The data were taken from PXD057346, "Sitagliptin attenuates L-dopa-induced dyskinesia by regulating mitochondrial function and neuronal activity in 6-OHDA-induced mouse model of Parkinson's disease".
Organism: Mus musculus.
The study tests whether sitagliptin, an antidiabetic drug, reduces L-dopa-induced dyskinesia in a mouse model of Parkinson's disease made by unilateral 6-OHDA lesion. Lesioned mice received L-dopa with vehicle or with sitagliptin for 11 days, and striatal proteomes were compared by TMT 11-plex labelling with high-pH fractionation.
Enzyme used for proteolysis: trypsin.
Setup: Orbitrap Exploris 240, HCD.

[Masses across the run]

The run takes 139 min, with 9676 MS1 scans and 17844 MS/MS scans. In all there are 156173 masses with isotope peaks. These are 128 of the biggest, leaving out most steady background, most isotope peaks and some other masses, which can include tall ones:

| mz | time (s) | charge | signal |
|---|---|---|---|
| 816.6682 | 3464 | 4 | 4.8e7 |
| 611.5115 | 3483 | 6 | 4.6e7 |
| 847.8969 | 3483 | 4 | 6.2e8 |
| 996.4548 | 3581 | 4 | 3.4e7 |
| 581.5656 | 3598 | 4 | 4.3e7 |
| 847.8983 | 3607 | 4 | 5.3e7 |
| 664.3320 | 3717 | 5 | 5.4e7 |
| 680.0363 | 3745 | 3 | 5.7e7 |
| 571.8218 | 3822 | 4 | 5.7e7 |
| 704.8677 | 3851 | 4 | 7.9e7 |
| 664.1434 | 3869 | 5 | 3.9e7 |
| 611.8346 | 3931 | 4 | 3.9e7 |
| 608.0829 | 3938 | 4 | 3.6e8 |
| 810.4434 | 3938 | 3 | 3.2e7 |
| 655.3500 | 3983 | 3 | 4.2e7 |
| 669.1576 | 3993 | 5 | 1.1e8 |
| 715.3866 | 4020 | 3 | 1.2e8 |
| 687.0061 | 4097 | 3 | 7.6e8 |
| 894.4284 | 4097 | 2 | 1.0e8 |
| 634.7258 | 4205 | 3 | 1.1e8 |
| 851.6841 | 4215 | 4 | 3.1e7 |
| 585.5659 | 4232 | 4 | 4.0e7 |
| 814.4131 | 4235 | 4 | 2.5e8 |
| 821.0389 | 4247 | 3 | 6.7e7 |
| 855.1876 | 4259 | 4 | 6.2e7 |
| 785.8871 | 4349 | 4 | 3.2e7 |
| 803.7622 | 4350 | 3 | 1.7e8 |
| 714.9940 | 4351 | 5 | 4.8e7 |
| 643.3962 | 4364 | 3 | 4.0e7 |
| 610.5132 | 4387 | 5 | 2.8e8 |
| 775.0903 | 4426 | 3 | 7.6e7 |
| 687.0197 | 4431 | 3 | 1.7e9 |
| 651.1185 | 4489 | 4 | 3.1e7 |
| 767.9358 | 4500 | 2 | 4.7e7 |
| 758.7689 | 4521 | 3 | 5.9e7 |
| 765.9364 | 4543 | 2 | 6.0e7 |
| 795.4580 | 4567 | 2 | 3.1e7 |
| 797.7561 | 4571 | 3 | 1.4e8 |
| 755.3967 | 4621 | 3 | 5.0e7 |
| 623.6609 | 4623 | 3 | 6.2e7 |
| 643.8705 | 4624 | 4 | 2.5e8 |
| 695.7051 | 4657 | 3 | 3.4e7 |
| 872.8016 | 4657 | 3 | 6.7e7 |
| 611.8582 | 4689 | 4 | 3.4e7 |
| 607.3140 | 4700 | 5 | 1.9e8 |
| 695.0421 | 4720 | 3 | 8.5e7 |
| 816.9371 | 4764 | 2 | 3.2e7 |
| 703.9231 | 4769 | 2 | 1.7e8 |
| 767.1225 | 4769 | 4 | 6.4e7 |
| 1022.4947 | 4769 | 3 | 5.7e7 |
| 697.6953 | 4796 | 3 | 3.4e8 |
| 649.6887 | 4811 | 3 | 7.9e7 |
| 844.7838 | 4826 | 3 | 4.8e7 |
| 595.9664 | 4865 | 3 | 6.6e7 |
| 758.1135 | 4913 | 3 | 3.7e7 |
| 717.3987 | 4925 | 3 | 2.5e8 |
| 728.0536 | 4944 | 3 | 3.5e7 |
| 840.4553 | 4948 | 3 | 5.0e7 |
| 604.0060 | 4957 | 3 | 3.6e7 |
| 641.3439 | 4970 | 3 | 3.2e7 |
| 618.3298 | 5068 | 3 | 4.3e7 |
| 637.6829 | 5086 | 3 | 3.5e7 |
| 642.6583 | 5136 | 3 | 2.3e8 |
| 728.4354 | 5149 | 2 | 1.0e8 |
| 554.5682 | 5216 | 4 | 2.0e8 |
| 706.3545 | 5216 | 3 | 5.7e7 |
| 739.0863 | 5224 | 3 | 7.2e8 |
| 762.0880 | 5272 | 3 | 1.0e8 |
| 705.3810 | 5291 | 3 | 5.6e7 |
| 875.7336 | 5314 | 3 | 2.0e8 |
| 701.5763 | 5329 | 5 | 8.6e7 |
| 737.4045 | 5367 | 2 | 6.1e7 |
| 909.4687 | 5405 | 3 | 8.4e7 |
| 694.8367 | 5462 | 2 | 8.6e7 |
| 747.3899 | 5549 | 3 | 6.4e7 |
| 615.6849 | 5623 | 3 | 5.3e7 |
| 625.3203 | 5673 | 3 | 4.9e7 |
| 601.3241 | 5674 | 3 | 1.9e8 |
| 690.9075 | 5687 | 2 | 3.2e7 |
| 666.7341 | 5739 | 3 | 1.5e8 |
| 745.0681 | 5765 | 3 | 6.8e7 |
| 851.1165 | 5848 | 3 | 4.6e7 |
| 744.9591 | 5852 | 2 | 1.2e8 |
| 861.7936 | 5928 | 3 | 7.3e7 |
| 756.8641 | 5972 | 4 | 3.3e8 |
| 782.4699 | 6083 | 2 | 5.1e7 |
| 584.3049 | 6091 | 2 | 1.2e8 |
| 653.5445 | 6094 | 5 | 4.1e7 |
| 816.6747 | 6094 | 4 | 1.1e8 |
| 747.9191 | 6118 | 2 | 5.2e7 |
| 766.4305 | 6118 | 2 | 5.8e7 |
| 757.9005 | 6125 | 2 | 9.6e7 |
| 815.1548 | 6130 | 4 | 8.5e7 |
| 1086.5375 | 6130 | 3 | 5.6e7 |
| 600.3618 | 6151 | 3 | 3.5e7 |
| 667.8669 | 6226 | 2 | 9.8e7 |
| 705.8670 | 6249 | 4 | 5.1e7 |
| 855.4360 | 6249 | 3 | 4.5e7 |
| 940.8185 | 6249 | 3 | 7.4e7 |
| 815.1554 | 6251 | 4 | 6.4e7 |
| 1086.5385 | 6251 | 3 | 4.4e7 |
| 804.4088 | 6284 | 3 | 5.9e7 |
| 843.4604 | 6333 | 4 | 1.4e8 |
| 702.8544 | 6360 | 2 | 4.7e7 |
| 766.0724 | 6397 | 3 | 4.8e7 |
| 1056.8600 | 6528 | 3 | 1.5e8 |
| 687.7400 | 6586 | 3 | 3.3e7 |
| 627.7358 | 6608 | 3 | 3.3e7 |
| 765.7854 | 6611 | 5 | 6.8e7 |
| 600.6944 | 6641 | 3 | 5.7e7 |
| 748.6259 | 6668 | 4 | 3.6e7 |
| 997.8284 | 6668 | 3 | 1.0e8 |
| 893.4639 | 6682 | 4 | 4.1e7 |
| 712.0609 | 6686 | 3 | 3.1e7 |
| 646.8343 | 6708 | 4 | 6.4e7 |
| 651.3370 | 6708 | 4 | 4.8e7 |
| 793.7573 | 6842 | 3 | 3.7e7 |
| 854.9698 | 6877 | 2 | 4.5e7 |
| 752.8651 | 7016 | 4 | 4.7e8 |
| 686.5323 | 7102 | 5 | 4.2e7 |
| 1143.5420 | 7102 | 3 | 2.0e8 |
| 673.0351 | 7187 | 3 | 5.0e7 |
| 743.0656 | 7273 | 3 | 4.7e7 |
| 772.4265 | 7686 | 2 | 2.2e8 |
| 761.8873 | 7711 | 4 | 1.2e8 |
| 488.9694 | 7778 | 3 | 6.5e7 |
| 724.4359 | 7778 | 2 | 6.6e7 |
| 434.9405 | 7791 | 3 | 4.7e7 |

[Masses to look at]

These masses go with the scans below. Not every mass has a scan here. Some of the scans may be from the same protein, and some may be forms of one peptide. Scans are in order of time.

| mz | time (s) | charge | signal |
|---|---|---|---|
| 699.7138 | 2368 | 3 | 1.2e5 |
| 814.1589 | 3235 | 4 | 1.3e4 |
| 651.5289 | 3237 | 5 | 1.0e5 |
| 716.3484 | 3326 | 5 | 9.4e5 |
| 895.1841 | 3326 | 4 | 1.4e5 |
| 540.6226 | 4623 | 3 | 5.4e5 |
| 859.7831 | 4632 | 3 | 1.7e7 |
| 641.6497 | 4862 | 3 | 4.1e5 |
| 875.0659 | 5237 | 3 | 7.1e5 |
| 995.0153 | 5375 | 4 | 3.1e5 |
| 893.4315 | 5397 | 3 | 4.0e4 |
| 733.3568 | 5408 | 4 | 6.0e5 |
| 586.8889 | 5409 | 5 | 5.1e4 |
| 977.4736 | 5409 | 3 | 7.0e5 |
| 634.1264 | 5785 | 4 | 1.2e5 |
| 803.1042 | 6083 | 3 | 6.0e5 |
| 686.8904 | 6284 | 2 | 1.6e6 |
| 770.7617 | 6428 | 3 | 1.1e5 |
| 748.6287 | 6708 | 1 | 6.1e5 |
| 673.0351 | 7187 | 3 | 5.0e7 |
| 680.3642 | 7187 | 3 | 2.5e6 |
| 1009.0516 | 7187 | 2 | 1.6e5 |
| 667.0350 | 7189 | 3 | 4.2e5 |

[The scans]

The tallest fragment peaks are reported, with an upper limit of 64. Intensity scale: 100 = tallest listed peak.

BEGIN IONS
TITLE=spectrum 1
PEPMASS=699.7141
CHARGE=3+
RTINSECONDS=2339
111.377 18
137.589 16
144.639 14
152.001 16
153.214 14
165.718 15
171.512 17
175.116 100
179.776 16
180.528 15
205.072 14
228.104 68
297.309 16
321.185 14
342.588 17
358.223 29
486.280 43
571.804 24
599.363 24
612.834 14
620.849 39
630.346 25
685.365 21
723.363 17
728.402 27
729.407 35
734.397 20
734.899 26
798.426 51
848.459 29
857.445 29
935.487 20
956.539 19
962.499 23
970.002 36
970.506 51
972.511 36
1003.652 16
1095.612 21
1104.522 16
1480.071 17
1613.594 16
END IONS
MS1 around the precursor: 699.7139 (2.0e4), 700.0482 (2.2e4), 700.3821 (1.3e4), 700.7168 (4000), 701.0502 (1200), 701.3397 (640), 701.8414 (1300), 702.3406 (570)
First choice: (+229.16)-QQIEEQRVQVQVVER
Posterior probability: 99%
Lower-ranked matches: none in contention
Labelled peaks:
175.116,y1
358.223,b1
486.280,b2
599.363,b3
620.849,y10^2
630.346,y5
685.365,y11^2
728.402,b4
729.407,y6
734.397,b10^2
734.899,b10^2 13C
798.426,b11^2
857.445,b5
956.539,y8
1095.612,y9-NH3

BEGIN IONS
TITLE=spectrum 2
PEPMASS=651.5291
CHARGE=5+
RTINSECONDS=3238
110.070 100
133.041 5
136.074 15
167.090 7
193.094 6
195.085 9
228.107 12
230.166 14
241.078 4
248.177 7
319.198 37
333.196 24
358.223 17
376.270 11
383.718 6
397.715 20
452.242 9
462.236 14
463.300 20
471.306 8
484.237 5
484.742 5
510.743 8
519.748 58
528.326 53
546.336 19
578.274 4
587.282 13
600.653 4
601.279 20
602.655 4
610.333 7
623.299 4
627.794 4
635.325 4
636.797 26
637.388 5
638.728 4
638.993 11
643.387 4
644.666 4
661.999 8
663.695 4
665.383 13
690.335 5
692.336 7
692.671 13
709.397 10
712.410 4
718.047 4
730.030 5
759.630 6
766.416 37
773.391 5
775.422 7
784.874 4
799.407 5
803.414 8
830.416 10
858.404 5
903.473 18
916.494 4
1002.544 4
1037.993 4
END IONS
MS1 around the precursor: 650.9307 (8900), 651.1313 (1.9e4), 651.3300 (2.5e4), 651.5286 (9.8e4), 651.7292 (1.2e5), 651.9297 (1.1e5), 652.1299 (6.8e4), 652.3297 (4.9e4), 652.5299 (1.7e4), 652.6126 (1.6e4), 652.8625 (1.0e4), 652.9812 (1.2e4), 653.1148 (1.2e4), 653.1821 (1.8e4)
First choice: (+229.16)-QLGHEEDYALGK(+229.16)DC(+57.02)IVHGYM(+15.99)SK(+229.16)
Posterior probability: 99%
Lower-ranked matches: none in contention
Labelled peaks:
110.070,imm H
133.041,imm C(cam)
136.074,imm Y
167.090,int GH-CO
195.085,int GH
230.166,whole tag
333.196,b4^2
358.223,b1
376.270,y1
397.715,b5^2
452.242,y6-CH4SO^2
462.236,b6^2
463.300,y2
471.306,b2
484.237,y6^2
484.742,y6^2 13C
510.743,b7-H2O^2
519.748,b7^2
528.326,b3
546.336,y3-CH4SO
600.653,b12^3
601.279,b8^2
610.333,y3
627.794,b9-H2O^2
636.797,b9^2
637.388,a4
638.728,prec-CH4SO^5
638.993,b13^3
643.387,int LGK(+229.16)D
665.383,b4
690.335,int GK(+229.16)DC(+57.02)
692.336,b14^3
692.671,b14^3 13C
709.397,y4-CH4SO
730.030,b15^3
766.416,y5-CH4SO
773.391,y4
830.416,y5
903.473,y6-CH4SO
1002.544,y7-CH4SO
1037.993,b14^2

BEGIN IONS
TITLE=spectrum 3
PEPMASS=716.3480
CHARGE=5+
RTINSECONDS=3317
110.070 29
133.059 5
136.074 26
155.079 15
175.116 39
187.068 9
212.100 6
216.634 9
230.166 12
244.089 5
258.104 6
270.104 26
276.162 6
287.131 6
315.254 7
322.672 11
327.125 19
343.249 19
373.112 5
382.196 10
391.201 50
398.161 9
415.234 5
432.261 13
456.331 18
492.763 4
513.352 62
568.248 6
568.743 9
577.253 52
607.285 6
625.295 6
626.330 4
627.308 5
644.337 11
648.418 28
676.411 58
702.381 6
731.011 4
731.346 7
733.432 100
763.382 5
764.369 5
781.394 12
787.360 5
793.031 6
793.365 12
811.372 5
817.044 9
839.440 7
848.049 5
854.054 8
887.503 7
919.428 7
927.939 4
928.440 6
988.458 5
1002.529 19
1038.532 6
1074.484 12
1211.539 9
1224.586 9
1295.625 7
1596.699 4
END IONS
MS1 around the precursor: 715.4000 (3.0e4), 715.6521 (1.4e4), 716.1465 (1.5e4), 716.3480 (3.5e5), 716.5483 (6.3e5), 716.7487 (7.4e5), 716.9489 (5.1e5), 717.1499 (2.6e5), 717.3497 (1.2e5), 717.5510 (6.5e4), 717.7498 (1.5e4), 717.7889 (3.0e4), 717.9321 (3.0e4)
First choice: (+229.16)-LLGYGPGDQAGEAQHGFLLRDPC(+57.02)DHPDTRR
Posterior probability: 99%
Lower-ranked matches: none in contention
Labelled peaks:
110.070,imm H
136.074,imm Y
155.079,int GP
175.116,y1
187.068,int GE
212.100,int GPG
216.634,y3^2
230.166,whole tag
244.089,int DQ
258.104,int AGE
270.104,int PGD
315.254,a1
322.672,y5^2
327.125,int GPGD
343.249,b1
373.112,int DPC(+57.02)
382.196,y6-H2O^2
391.201,y6^2
398.161,int PGDQ
415.234,y3-NH3
432.261,y3
456.331,b2
513.352,b3
568.248,y9-H2O^2
568.743,y9-NH3^2
577.253,y9^2
626.330,y5-H2O
627.308,y5-NH3
644.337,y5
648.418,a4
676.411,b4
731.011,y18^3
731.346,y18^3 13C
733.432,b5
763.382,y6-H2O
764.369,y6-NH3
781.394,y6
793.031,y20^3
793.365,y20^3 13C
887.503,b7
919.428,y15-NH3^2
927.939,y15^2
928.440,y15^2 13C
1002.529,b8

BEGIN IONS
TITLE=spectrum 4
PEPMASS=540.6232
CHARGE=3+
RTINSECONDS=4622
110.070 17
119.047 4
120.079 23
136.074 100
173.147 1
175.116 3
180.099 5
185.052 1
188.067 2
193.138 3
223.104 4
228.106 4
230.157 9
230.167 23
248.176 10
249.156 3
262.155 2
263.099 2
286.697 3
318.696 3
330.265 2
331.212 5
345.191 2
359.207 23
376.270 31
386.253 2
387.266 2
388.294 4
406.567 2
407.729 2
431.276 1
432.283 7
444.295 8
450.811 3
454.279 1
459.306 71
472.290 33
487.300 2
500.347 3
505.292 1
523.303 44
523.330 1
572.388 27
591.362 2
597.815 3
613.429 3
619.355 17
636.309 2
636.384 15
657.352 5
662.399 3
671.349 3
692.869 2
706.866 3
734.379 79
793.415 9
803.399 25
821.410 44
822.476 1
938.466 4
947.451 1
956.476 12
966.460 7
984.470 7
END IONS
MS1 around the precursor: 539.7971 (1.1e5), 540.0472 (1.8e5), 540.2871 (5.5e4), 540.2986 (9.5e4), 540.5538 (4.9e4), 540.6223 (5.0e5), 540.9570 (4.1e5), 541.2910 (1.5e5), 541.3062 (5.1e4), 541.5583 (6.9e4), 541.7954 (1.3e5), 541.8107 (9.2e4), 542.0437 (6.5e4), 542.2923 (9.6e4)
First choice: (+229.16)-EIFDSYIM(+15.99)K(+229.16)
Posterior probability: 99%
Lower-ranked matches: none in contention
Labelled peaks:
120.079,imm F
136.074,imm Y
230.157,y2-CH4SO^2
230.167,whole tag
262.155,y2^2
263.099,int FD
286.697,y3-CH4SO^2
318.696,y3^2
331.212,a1
359.207,b1
376.270,y1
444.295,a2
454.279,b2-H2O
459.306,y2-CH4SO
472.290,b2
505.292,y2-H2O
523.303,y2
572.388,y3-CH4SO
591.362,a3
619.355,b3
636.384,y3
734.379,b4
793.415,a5
803.399,b5-H2O
821.410,b5
822.476,y5-CH4SO
956.476,a6
966.460,b6-H2O
984.470,b6

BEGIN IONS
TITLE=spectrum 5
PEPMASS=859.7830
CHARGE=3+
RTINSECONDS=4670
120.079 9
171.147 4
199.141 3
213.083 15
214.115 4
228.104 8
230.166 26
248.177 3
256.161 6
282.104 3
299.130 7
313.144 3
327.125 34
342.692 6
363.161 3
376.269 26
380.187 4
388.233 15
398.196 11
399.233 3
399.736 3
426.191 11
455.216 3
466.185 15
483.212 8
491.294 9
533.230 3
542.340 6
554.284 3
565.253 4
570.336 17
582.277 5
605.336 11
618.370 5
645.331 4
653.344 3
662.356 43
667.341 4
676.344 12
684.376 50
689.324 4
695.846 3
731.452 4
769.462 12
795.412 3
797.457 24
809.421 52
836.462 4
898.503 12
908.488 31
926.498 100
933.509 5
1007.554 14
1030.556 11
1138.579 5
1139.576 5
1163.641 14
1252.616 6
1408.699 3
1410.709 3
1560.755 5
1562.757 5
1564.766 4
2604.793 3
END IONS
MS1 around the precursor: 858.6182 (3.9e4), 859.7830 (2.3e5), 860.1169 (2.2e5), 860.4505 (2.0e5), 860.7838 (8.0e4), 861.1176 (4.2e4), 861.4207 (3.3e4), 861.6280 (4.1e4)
First choice: no reliable match

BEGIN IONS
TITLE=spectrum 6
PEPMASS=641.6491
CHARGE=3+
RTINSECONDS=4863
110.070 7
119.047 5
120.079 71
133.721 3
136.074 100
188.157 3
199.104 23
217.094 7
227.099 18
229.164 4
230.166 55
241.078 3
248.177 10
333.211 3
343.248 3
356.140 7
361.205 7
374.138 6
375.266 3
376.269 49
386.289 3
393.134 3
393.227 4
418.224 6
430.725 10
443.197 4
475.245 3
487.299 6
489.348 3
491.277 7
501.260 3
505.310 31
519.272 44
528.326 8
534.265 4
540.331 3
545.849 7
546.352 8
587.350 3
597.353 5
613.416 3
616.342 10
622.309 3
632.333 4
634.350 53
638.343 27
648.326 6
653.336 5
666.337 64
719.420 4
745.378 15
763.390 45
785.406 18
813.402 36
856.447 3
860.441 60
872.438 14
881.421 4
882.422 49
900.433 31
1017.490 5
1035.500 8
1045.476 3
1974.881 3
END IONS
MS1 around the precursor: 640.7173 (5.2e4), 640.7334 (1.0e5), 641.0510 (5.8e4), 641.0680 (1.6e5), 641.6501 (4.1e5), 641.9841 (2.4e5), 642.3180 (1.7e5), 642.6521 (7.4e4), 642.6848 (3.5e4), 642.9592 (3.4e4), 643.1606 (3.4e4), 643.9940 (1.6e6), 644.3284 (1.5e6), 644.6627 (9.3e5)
First choice: (+229.16)-MGTFFSYPEEEK(+229.16)
Posterior probability: 99%
Lower-ranked matches: none in contention
Labelled peaks:
120.079,imm F
136.074,imm Y
199.104,int PE-CO
227.099,int PE
230.166,whole tag
333.211,a1
356.140,int PEE
361.205,b1
376.269,y1
418.224,b2
430.725,y5^2
487.299,y2-H2O
491.277,a3
501.260,b3-H2O
505.310,y2
519.272,b3
616.342,y3-H2O
634.350,y3
638.343,a4
648.326,b4-H2O
666.337,b4
745.378,y4-H2O
763.390,y4
785.406,a5
813.402,b5
860.441,y5
872.438,a6
882.422,b6-H2O
900.433,b6
1045.476,b7-H2O

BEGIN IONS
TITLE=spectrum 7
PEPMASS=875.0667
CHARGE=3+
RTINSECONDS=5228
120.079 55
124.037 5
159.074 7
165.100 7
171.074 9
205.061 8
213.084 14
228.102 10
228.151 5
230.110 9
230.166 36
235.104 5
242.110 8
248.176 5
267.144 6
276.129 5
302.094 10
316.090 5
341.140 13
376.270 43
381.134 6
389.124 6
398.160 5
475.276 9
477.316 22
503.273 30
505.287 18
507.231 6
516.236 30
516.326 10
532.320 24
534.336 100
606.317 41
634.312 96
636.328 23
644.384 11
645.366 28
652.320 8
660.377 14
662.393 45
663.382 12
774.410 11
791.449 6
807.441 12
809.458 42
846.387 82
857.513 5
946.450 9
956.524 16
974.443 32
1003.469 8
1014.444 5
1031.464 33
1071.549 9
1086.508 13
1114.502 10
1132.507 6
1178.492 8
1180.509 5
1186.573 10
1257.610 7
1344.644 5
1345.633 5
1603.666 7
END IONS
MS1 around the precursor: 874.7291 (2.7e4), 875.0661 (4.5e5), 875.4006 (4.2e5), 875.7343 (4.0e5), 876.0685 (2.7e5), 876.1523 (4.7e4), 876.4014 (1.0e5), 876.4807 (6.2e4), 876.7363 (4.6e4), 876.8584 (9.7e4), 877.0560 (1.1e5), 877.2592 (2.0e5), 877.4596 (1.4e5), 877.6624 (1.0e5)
First choice: no reliable match

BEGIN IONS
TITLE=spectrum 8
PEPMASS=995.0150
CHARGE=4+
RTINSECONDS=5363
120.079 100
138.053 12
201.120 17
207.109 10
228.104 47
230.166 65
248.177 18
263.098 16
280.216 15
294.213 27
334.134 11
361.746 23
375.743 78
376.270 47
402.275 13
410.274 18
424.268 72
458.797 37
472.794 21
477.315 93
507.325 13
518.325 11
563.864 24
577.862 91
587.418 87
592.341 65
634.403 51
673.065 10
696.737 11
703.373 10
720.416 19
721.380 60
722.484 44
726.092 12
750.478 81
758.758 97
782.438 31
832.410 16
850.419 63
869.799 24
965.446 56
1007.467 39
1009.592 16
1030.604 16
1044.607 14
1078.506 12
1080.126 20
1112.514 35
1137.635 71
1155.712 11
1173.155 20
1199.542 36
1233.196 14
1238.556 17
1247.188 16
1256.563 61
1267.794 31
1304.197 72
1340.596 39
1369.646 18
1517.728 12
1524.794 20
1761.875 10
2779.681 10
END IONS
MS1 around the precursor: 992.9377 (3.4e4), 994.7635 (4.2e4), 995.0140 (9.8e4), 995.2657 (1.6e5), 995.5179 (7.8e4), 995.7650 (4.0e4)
First choice: (+229.16)-K(+229.16)YPPPLIPPRGEVNAADAFDIGSFDEEDTK(+229.16) isolated at M+1
Posterior probability: 99%
Lower-ranked matches: none in contention
Labelled peaks:
120.079,imm F
230.166,whole tag
263.098,int FD
294.213,b1^2
334.134,int DAF
375.743,b2^2
376.270,y1
424.268,b3^2
472.794,b4^2
477.315,y2
518.325,int PPPLI
577.862,b6^2
587.418,b1
592.341,y3
634.403,b7^2
673.065,b14^3
696.737,b15^3
703.373,y4-H2O
720.416,b16^3
721.380,y4
722.484,a2
750.478,b2
758.758,b17^3
782.438,b18^3
832.410,y5-H2O
850.419,y5
869.799,b20^3
965.446,y6
1044.607,b15^2
1080.126,b16^2
1112.514,y7
1137.635,b17^2
1173.155,b18^2
1199.542,y8
1238.556,y9-H2O
1256.563,y9
1267.794,b7
1304.197,b20^2
1369.646,y10

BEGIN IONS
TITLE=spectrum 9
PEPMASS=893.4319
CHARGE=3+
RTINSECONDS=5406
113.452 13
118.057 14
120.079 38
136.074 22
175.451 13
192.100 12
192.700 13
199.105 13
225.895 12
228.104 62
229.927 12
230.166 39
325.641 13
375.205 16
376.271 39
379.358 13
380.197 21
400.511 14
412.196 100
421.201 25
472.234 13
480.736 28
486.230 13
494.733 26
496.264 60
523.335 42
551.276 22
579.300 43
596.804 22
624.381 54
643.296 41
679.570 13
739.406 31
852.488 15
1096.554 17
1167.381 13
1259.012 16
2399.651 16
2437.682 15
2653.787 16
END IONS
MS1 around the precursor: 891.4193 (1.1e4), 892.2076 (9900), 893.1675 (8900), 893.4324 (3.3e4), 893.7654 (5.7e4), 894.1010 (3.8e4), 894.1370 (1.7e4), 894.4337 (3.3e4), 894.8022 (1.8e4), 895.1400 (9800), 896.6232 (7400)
First choice: (+229.16)-EHM(+15.99)PTFLFNGYEDLDTFK(+229.16)
Posterior probability: 99%
Lower-ranked matches: none in contention
Labelled peaks:
120.079,imm F
136.074,imm Y
199.105,int PT
230.166,whole tag
376.271,y1
412.196,b5-H2O^2
421.201,b5^2
494.733,b6^2
496.264,b2
523.335,y2
551.276,b7^2
579.300,b3-CH4SO
624.381,y3
643.296,b3
739.406,y4
852.488,y5
1096.554,y7

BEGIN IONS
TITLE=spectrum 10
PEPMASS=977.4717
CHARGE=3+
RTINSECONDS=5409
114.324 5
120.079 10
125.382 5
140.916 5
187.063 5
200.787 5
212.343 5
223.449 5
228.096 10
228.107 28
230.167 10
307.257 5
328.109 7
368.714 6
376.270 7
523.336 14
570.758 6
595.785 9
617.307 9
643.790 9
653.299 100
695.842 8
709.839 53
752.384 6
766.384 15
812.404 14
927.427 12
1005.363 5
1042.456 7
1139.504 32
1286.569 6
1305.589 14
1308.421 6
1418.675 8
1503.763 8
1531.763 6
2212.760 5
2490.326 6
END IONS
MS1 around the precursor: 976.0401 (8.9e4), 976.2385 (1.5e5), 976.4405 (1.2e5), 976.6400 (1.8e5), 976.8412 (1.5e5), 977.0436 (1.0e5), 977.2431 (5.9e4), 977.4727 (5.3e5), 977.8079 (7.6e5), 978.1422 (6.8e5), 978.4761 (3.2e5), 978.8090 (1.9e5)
First choice: (+229.16)-DRTSGTVEDDLIIFPDDC(+57.02)EFK(+229.16)
Posterior probability: 99%
Lower-ranked matches: none in contention
Labelled peaks:
120.079,imm F
230.167,whole tag
328.109,int PDD
376.270,y1
523.336,y2
595.785,b9^2
643.790,y8^2
653.299,b10^2
709.839,b11^2
766.384,b12^2
812.404,y4
927.427,y5
1042.456,y6
1139.504,y7
1286.569,y8
1305.589,b10
1418.675,b11
1503.763,a12
1531.763,b12

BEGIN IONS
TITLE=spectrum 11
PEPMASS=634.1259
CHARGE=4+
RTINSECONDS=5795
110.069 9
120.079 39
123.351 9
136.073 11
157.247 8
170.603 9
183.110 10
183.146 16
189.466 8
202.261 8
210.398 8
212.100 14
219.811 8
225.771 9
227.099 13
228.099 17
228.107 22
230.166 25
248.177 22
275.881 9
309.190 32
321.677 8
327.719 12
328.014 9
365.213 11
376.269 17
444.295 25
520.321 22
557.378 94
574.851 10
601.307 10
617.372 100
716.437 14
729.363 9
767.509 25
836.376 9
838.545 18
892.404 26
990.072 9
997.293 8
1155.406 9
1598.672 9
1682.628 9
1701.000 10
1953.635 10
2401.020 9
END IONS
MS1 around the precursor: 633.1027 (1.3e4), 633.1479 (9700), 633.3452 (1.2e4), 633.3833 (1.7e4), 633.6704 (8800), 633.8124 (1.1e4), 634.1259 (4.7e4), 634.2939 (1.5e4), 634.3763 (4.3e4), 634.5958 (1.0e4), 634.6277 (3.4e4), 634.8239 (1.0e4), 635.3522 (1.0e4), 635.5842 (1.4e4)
First choice: (+229.16)-TIIPLATAPNVQQIQVPGSK(+229.16)
Posterior probability: 90%
Lower-ranked matches: none in contention
Labelled peaks:
212.100,int PN
230.166,whole tag
309.190,y4^2
376.269,y1
444.295,b2
520.321,y3
557.378,b3
617.372,y4
716.437,y5
767.509,b5
838.545,b6

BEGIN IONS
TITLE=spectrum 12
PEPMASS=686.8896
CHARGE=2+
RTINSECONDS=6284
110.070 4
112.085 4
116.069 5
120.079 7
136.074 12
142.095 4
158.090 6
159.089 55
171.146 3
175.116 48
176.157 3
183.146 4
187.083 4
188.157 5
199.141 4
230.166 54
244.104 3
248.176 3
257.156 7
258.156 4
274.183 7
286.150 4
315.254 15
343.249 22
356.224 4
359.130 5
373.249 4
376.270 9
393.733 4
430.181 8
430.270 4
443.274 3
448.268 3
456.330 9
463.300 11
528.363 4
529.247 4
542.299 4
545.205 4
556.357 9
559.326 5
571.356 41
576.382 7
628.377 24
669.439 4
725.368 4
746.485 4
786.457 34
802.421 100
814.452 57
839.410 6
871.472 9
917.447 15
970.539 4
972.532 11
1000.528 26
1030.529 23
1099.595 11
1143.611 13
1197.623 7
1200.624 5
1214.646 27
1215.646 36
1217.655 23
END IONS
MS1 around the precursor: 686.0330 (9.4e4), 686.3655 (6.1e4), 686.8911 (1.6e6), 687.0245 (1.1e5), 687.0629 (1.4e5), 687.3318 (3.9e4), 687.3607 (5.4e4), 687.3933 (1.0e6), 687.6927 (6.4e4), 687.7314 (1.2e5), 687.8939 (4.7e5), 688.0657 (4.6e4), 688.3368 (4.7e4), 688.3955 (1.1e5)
First choice: (+229.16)-LLDGWWVVR
Posterior probability: 99%
Lower-ranked matches: none in contention
Labelled peaks:
112.085,imm R-NH3
158.090,y1-NH3
159.089,imm W
171.146,int VV-CO
175.116,y1
199.141,int VV
230.166,whole tag
244.104,int GW
257.156,y2-NH3
258.156,int WV-CO
274.183,y2
286.150,int WV
315.254,a1
343.249,b1
356.224,y3-NH3
359.130,int DGW
373.249,y3
430.181,int GWW
456.330,b2
529.247,int GWWV
542.299,y4-NH3
545.205,int DGWW
559.326,y4
571.356,b3
628.377,b4
786.457,a5
802.421,y6
814.452,b5
917.447,y7
972.532,a6
1000.528,b6
1030.529,y8
1099.595,b7

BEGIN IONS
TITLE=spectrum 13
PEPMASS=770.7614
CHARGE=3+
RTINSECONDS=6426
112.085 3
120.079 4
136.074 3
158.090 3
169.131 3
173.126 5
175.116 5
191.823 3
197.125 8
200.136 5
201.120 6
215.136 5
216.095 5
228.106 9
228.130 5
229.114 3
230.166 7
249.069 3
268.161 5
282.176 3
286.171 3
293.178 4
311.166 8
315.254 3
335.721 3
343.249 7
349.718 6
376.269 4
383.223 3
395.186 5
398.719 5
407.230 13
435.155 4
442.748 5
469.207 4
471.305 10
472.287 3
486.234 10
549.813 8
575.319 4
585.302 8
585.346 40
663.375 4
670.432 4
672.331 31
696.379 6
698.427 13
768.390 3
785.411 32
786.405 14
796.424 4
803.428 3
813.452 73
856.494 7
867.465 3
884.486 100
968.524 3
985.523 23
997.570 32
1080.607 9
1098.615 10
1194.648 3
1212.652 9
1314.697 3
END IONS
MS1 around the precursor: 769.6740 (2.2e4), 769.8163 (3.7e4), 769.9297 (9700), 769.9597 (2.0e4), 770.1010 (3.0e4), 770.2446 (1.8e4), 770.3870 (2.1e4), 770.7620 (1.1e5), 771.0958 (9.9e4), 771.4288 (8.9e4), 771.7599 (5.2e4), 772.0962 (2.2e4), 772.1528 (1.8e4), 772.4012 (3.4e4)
First choice: (+229.16)-IDHRPHRATSPDPGAPK(+229.16)
Posterior probability: 45%
Lower-ranked matches: none of these (prob. 55%)
Labelled peaks:
112.085,imm R-NH3
230.166,whole tag
315.254,a1
343.249,b1
349.718,y5^2
376.269,y1
398.719,y6-NH3^2
407.230,y6^2
698.427,y5
796.424,y6-NH3
813.452,y6
968.524,b6-NH3
985.523,b6
1194.648,b8-H2O

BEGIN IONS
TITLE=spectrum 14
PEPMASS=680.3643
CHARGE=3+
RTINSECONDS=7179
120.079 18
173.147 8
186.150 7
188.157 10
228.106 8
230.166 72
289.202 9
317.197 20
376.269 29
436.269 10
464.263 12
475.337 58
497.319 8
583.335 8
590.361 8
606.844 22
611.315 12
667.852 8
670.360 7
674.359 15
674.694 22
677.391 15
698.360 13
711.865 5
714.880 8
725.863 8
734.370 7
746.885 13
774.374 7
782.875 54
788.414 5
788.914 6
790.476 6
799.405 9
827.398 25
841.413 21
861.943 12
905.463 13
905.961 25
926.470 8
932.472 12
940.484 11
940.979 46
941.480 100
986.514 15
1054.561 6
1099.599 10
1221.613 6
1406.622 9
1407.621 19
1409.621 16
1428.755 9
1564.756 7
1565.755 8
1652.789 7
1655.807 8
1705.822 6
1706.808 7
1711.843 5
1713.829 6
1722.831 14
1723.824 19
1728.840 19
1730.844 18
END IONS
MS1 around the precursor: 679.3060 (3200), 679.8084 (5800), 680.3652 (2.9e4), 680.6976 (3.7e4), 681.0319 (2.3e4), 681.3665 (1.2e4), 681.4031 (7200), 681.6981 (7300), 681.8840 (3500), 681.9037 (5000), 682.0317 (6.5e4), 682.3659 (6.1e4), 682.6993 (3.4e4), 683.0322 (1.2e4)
First choice: no confident match

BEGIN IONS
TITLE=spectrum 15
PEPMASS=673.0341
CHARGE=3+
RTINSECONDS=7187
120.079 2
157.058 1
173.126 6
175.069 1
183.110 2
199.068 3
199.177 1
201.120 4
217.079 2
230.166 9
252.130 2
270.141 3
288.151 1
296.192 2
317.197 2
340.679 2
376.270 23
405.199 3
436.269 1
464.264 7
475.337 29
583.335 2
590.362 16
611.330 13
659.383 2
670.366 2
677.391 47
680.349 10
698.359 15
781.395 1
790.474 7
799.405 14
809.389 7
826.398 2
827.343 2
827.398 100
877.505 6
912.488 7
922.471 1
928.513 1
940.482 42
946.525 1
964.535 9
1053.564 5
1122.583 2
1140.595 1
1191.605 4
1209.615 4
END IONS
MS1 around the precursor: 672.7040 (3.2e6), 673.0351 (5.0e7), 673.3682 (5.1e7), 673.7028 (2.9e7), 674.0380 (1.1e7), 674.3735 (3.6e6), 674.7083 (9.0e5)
First choice: (+229.16)-SFFSEIISSISDVK(+229.16)
Posterior probability: 99%
Lower-ranked matches: none in contention
Labelled peaks:
120.079,imm F
157.058,int SS-H2O
173.126,int IS-CO
175.069,int SS
183.110,int IS-H2O
199.068,int SE-H2O
201.120,int IS
217.079,int SE
230.166,whole tag
270.141,int ISS-H2O
288.151,int ISS
317.197,b1
376.270,y1
436.269,a2
464.264,b2
475.337,y2
583.335,a3
590.362,y3
611.330,b3
659.383,y4-H2O
670.366,a4
677.391,y4
680.349,b4-H2O
698.359,b4
790.474,y5
799.405,a5
809.389,b5-H2O
827.398,b5
877.505,y6
912.488,a6
922.471,b6-H2O
940.482,b6
946.525,y7-H2O
964.535,y7
1053.564,b7
1122.583,b8-H2O
1140.595,b8
1209.615,b9-H2O

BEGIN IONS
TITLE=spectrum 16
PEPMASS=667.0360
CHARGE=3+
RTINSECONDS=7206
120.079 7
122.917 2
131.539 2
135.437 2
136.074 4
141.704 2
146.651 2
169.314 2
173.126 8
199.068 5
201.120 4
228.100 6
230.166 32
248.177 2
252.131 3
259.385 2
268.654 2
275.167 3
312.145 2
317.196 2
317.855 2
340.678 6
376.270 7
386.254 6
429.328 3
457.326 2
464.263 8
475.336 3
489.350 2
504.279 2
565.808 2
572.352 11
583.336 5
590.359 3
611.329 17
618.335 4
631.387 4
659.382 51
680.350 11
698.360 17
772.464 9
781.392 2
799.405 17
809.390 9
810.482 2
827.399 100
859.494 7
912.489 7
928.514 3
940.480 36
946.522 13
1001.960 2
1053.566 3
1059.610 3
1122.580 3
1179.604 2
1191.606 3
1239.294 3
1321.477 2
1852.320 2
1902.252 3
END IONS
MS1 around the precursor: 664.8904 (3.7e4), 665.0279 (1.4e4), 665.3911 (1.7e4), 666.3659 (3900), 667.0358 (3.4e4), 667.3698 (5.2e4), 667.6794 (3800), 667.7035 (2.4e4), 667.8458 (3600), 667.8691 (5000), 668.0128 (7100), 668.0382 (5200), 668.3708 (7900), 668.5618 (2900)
Against scan 15, the neutral mass is about 17.99 Da lighter. Shared peaks include scan 15's b3, b4, b5, b6, b7, y1, y2 and y3. Shifted by that mass: that scan's y4 to 659.382, y5 to 772.464, y6 to 859.494, y7 to 946.522.
First choice: (+229.16)-SFFSEIISSIS(-18.01)DVK(+229.16)
Posterior probability: 65%
Lower-ranked matches: (+229.16)-SFFSEIISSISD(-18.01)VK(+229.16) (prob. 25%)
The fragments leave the site open.
Labelled peaks, assuming the first:
120.079,imm F
173.126,int IS-CO
201.120,int IS
230.166,whole tag
317.196,b1
376.270,y1
457.326,y2-H2O
464.263,b2
475.336,y2
572.352,y3-H2O
583.336,a3
590.359,y3
611.329,b3
659.382,y4
680.350,b4-H2O
698.360,b4
772.464,y5
799.405,a5
809.390,b5-H2O
827.399,b5
859.494,y6
912.489,a6
928.514,y7-H2O
940.480,b6
946.522,y7
1053.566,b7
1059.610,y8
1122.580,b8-H2O

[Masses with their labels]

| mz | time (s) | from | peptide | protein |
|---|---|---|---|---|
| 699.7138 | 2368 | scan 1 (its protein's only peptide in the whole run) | (+229.16)-QQIEEQRVQVQVVER | Flot1 (rests on one peptide) |
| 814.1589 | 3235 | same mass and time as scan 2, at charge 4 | (+229.16)-QLGHEEDYALGK(+229.16)DC(+57.02)IVHGYM(+15.99)SK(+229.16) | Grk2 |
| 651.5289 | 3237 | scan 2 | (+229.16)-QLGHEEDYALGK(+229.16)DC(+57.02)IVHGYM(+15.99)SK(+229.16) | Grk2 |
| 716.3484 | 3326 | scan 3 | (+229.16)-LLGYGPGDQAGEAQHGFLLRDPC(+57.02)DHPDTRR | Cmpk2 |
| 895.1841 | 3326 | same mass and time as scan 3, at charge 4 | (+229.16)-LLGYGPGDQAGEAQHGFLLRDPC(+57.02)DHPDTRR | Cmpk2 |
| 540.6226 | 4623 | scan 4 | (+229.16)-EIFDSYIM(+15.99)K(+229.16) | Grk2 |
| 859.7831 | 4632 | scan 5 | no label | - |
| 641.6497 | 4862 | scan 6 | (+229.16)-MGTFFSYPEEEK(+229.16) | Sash1 |
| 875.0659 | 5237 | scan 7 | no label | - |
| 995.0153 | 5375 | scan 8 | (+229.16)-K(+229.16)YPPPLIPPRGEVNAADAFDIGSFDEEDTK(+229.16) isolated at M+1 | Grk2 (or a close relative) |
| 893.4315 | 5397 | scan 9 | (+229.16)-EHM(+15.99)PTFLFNGYEDLDTFK(+229.16) | Sash1 |
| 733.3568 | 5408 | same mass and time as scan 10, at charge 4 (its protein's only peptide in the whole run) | (+229.16)-DRTSGTVEDDLIIFPDDC(+57.02)EFK(+229.16) | Adrm1 (rests on one peptide) |
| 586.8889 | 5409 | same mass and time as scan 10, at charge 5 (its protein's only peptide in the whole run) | (+229.16)-DRTSGTVEDDLIIFPDDC(+57.02)EFK(+229.16) | Adrm1 (rests on one peptide) |
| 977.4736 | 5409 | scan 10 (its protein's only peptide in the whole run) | (+229.16)-DRTSGTVEDDLIIFPDDC(+57.02)EFK(+229.16) | Adrm1 (rests on one peptide) |
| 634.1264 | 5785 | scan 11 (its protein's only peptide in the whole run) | (+229.16)-TIIPLATAPNVQQIQVPGSK(+229.16) | Lin54 (rests on one peptide) |
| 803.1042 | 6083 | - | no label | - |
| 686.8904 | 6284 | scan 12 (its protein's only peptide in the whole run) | (+229.16)-LLDGWWVVR | Ncf1 (rests on one peptide) |
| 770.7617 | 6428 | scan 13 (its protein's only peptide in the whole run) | (+229.16)-IDHRPHRATSPDPGAPK(+229.16) (only a guess) | Foxs1, if the peptide is right (rests on one peptide) |
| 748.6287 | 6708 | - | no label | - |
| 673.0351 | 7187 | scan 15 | (+229.16)-SFFSEIISSISDVK(+229.16) | Ppp2r2a (or a close relative) |
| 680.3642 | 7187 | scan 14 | no label | - |
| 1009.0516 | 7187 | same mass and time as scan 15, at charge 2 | (+229.16)-SFFSEIISSISDVK(+229.16) | Ppp2r2a (or a close relative) |
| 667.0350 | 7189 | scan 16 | (+229.16)-SFFSEIISSIS(-18.01)DVK(+229.16) (site uncertain) | Ppp2r2a (or a close relative) |

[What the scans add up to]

- Scans 2, 4 and 8: 3 peptides of Beta-adrenergic receptor kinase 1 (Grk2, Q99MK8). These scans cover residues 107-115, 465-494 and 546-567 of its 689 residues. 1 of the peptides could also come from a close relative.
- Scans 6 and 9: 2 peptides of SAM and SH3 domain-containing protein 1 (Sash1, P59808). These scans cover residues 362-373 and 642-659 of its 1230 residues.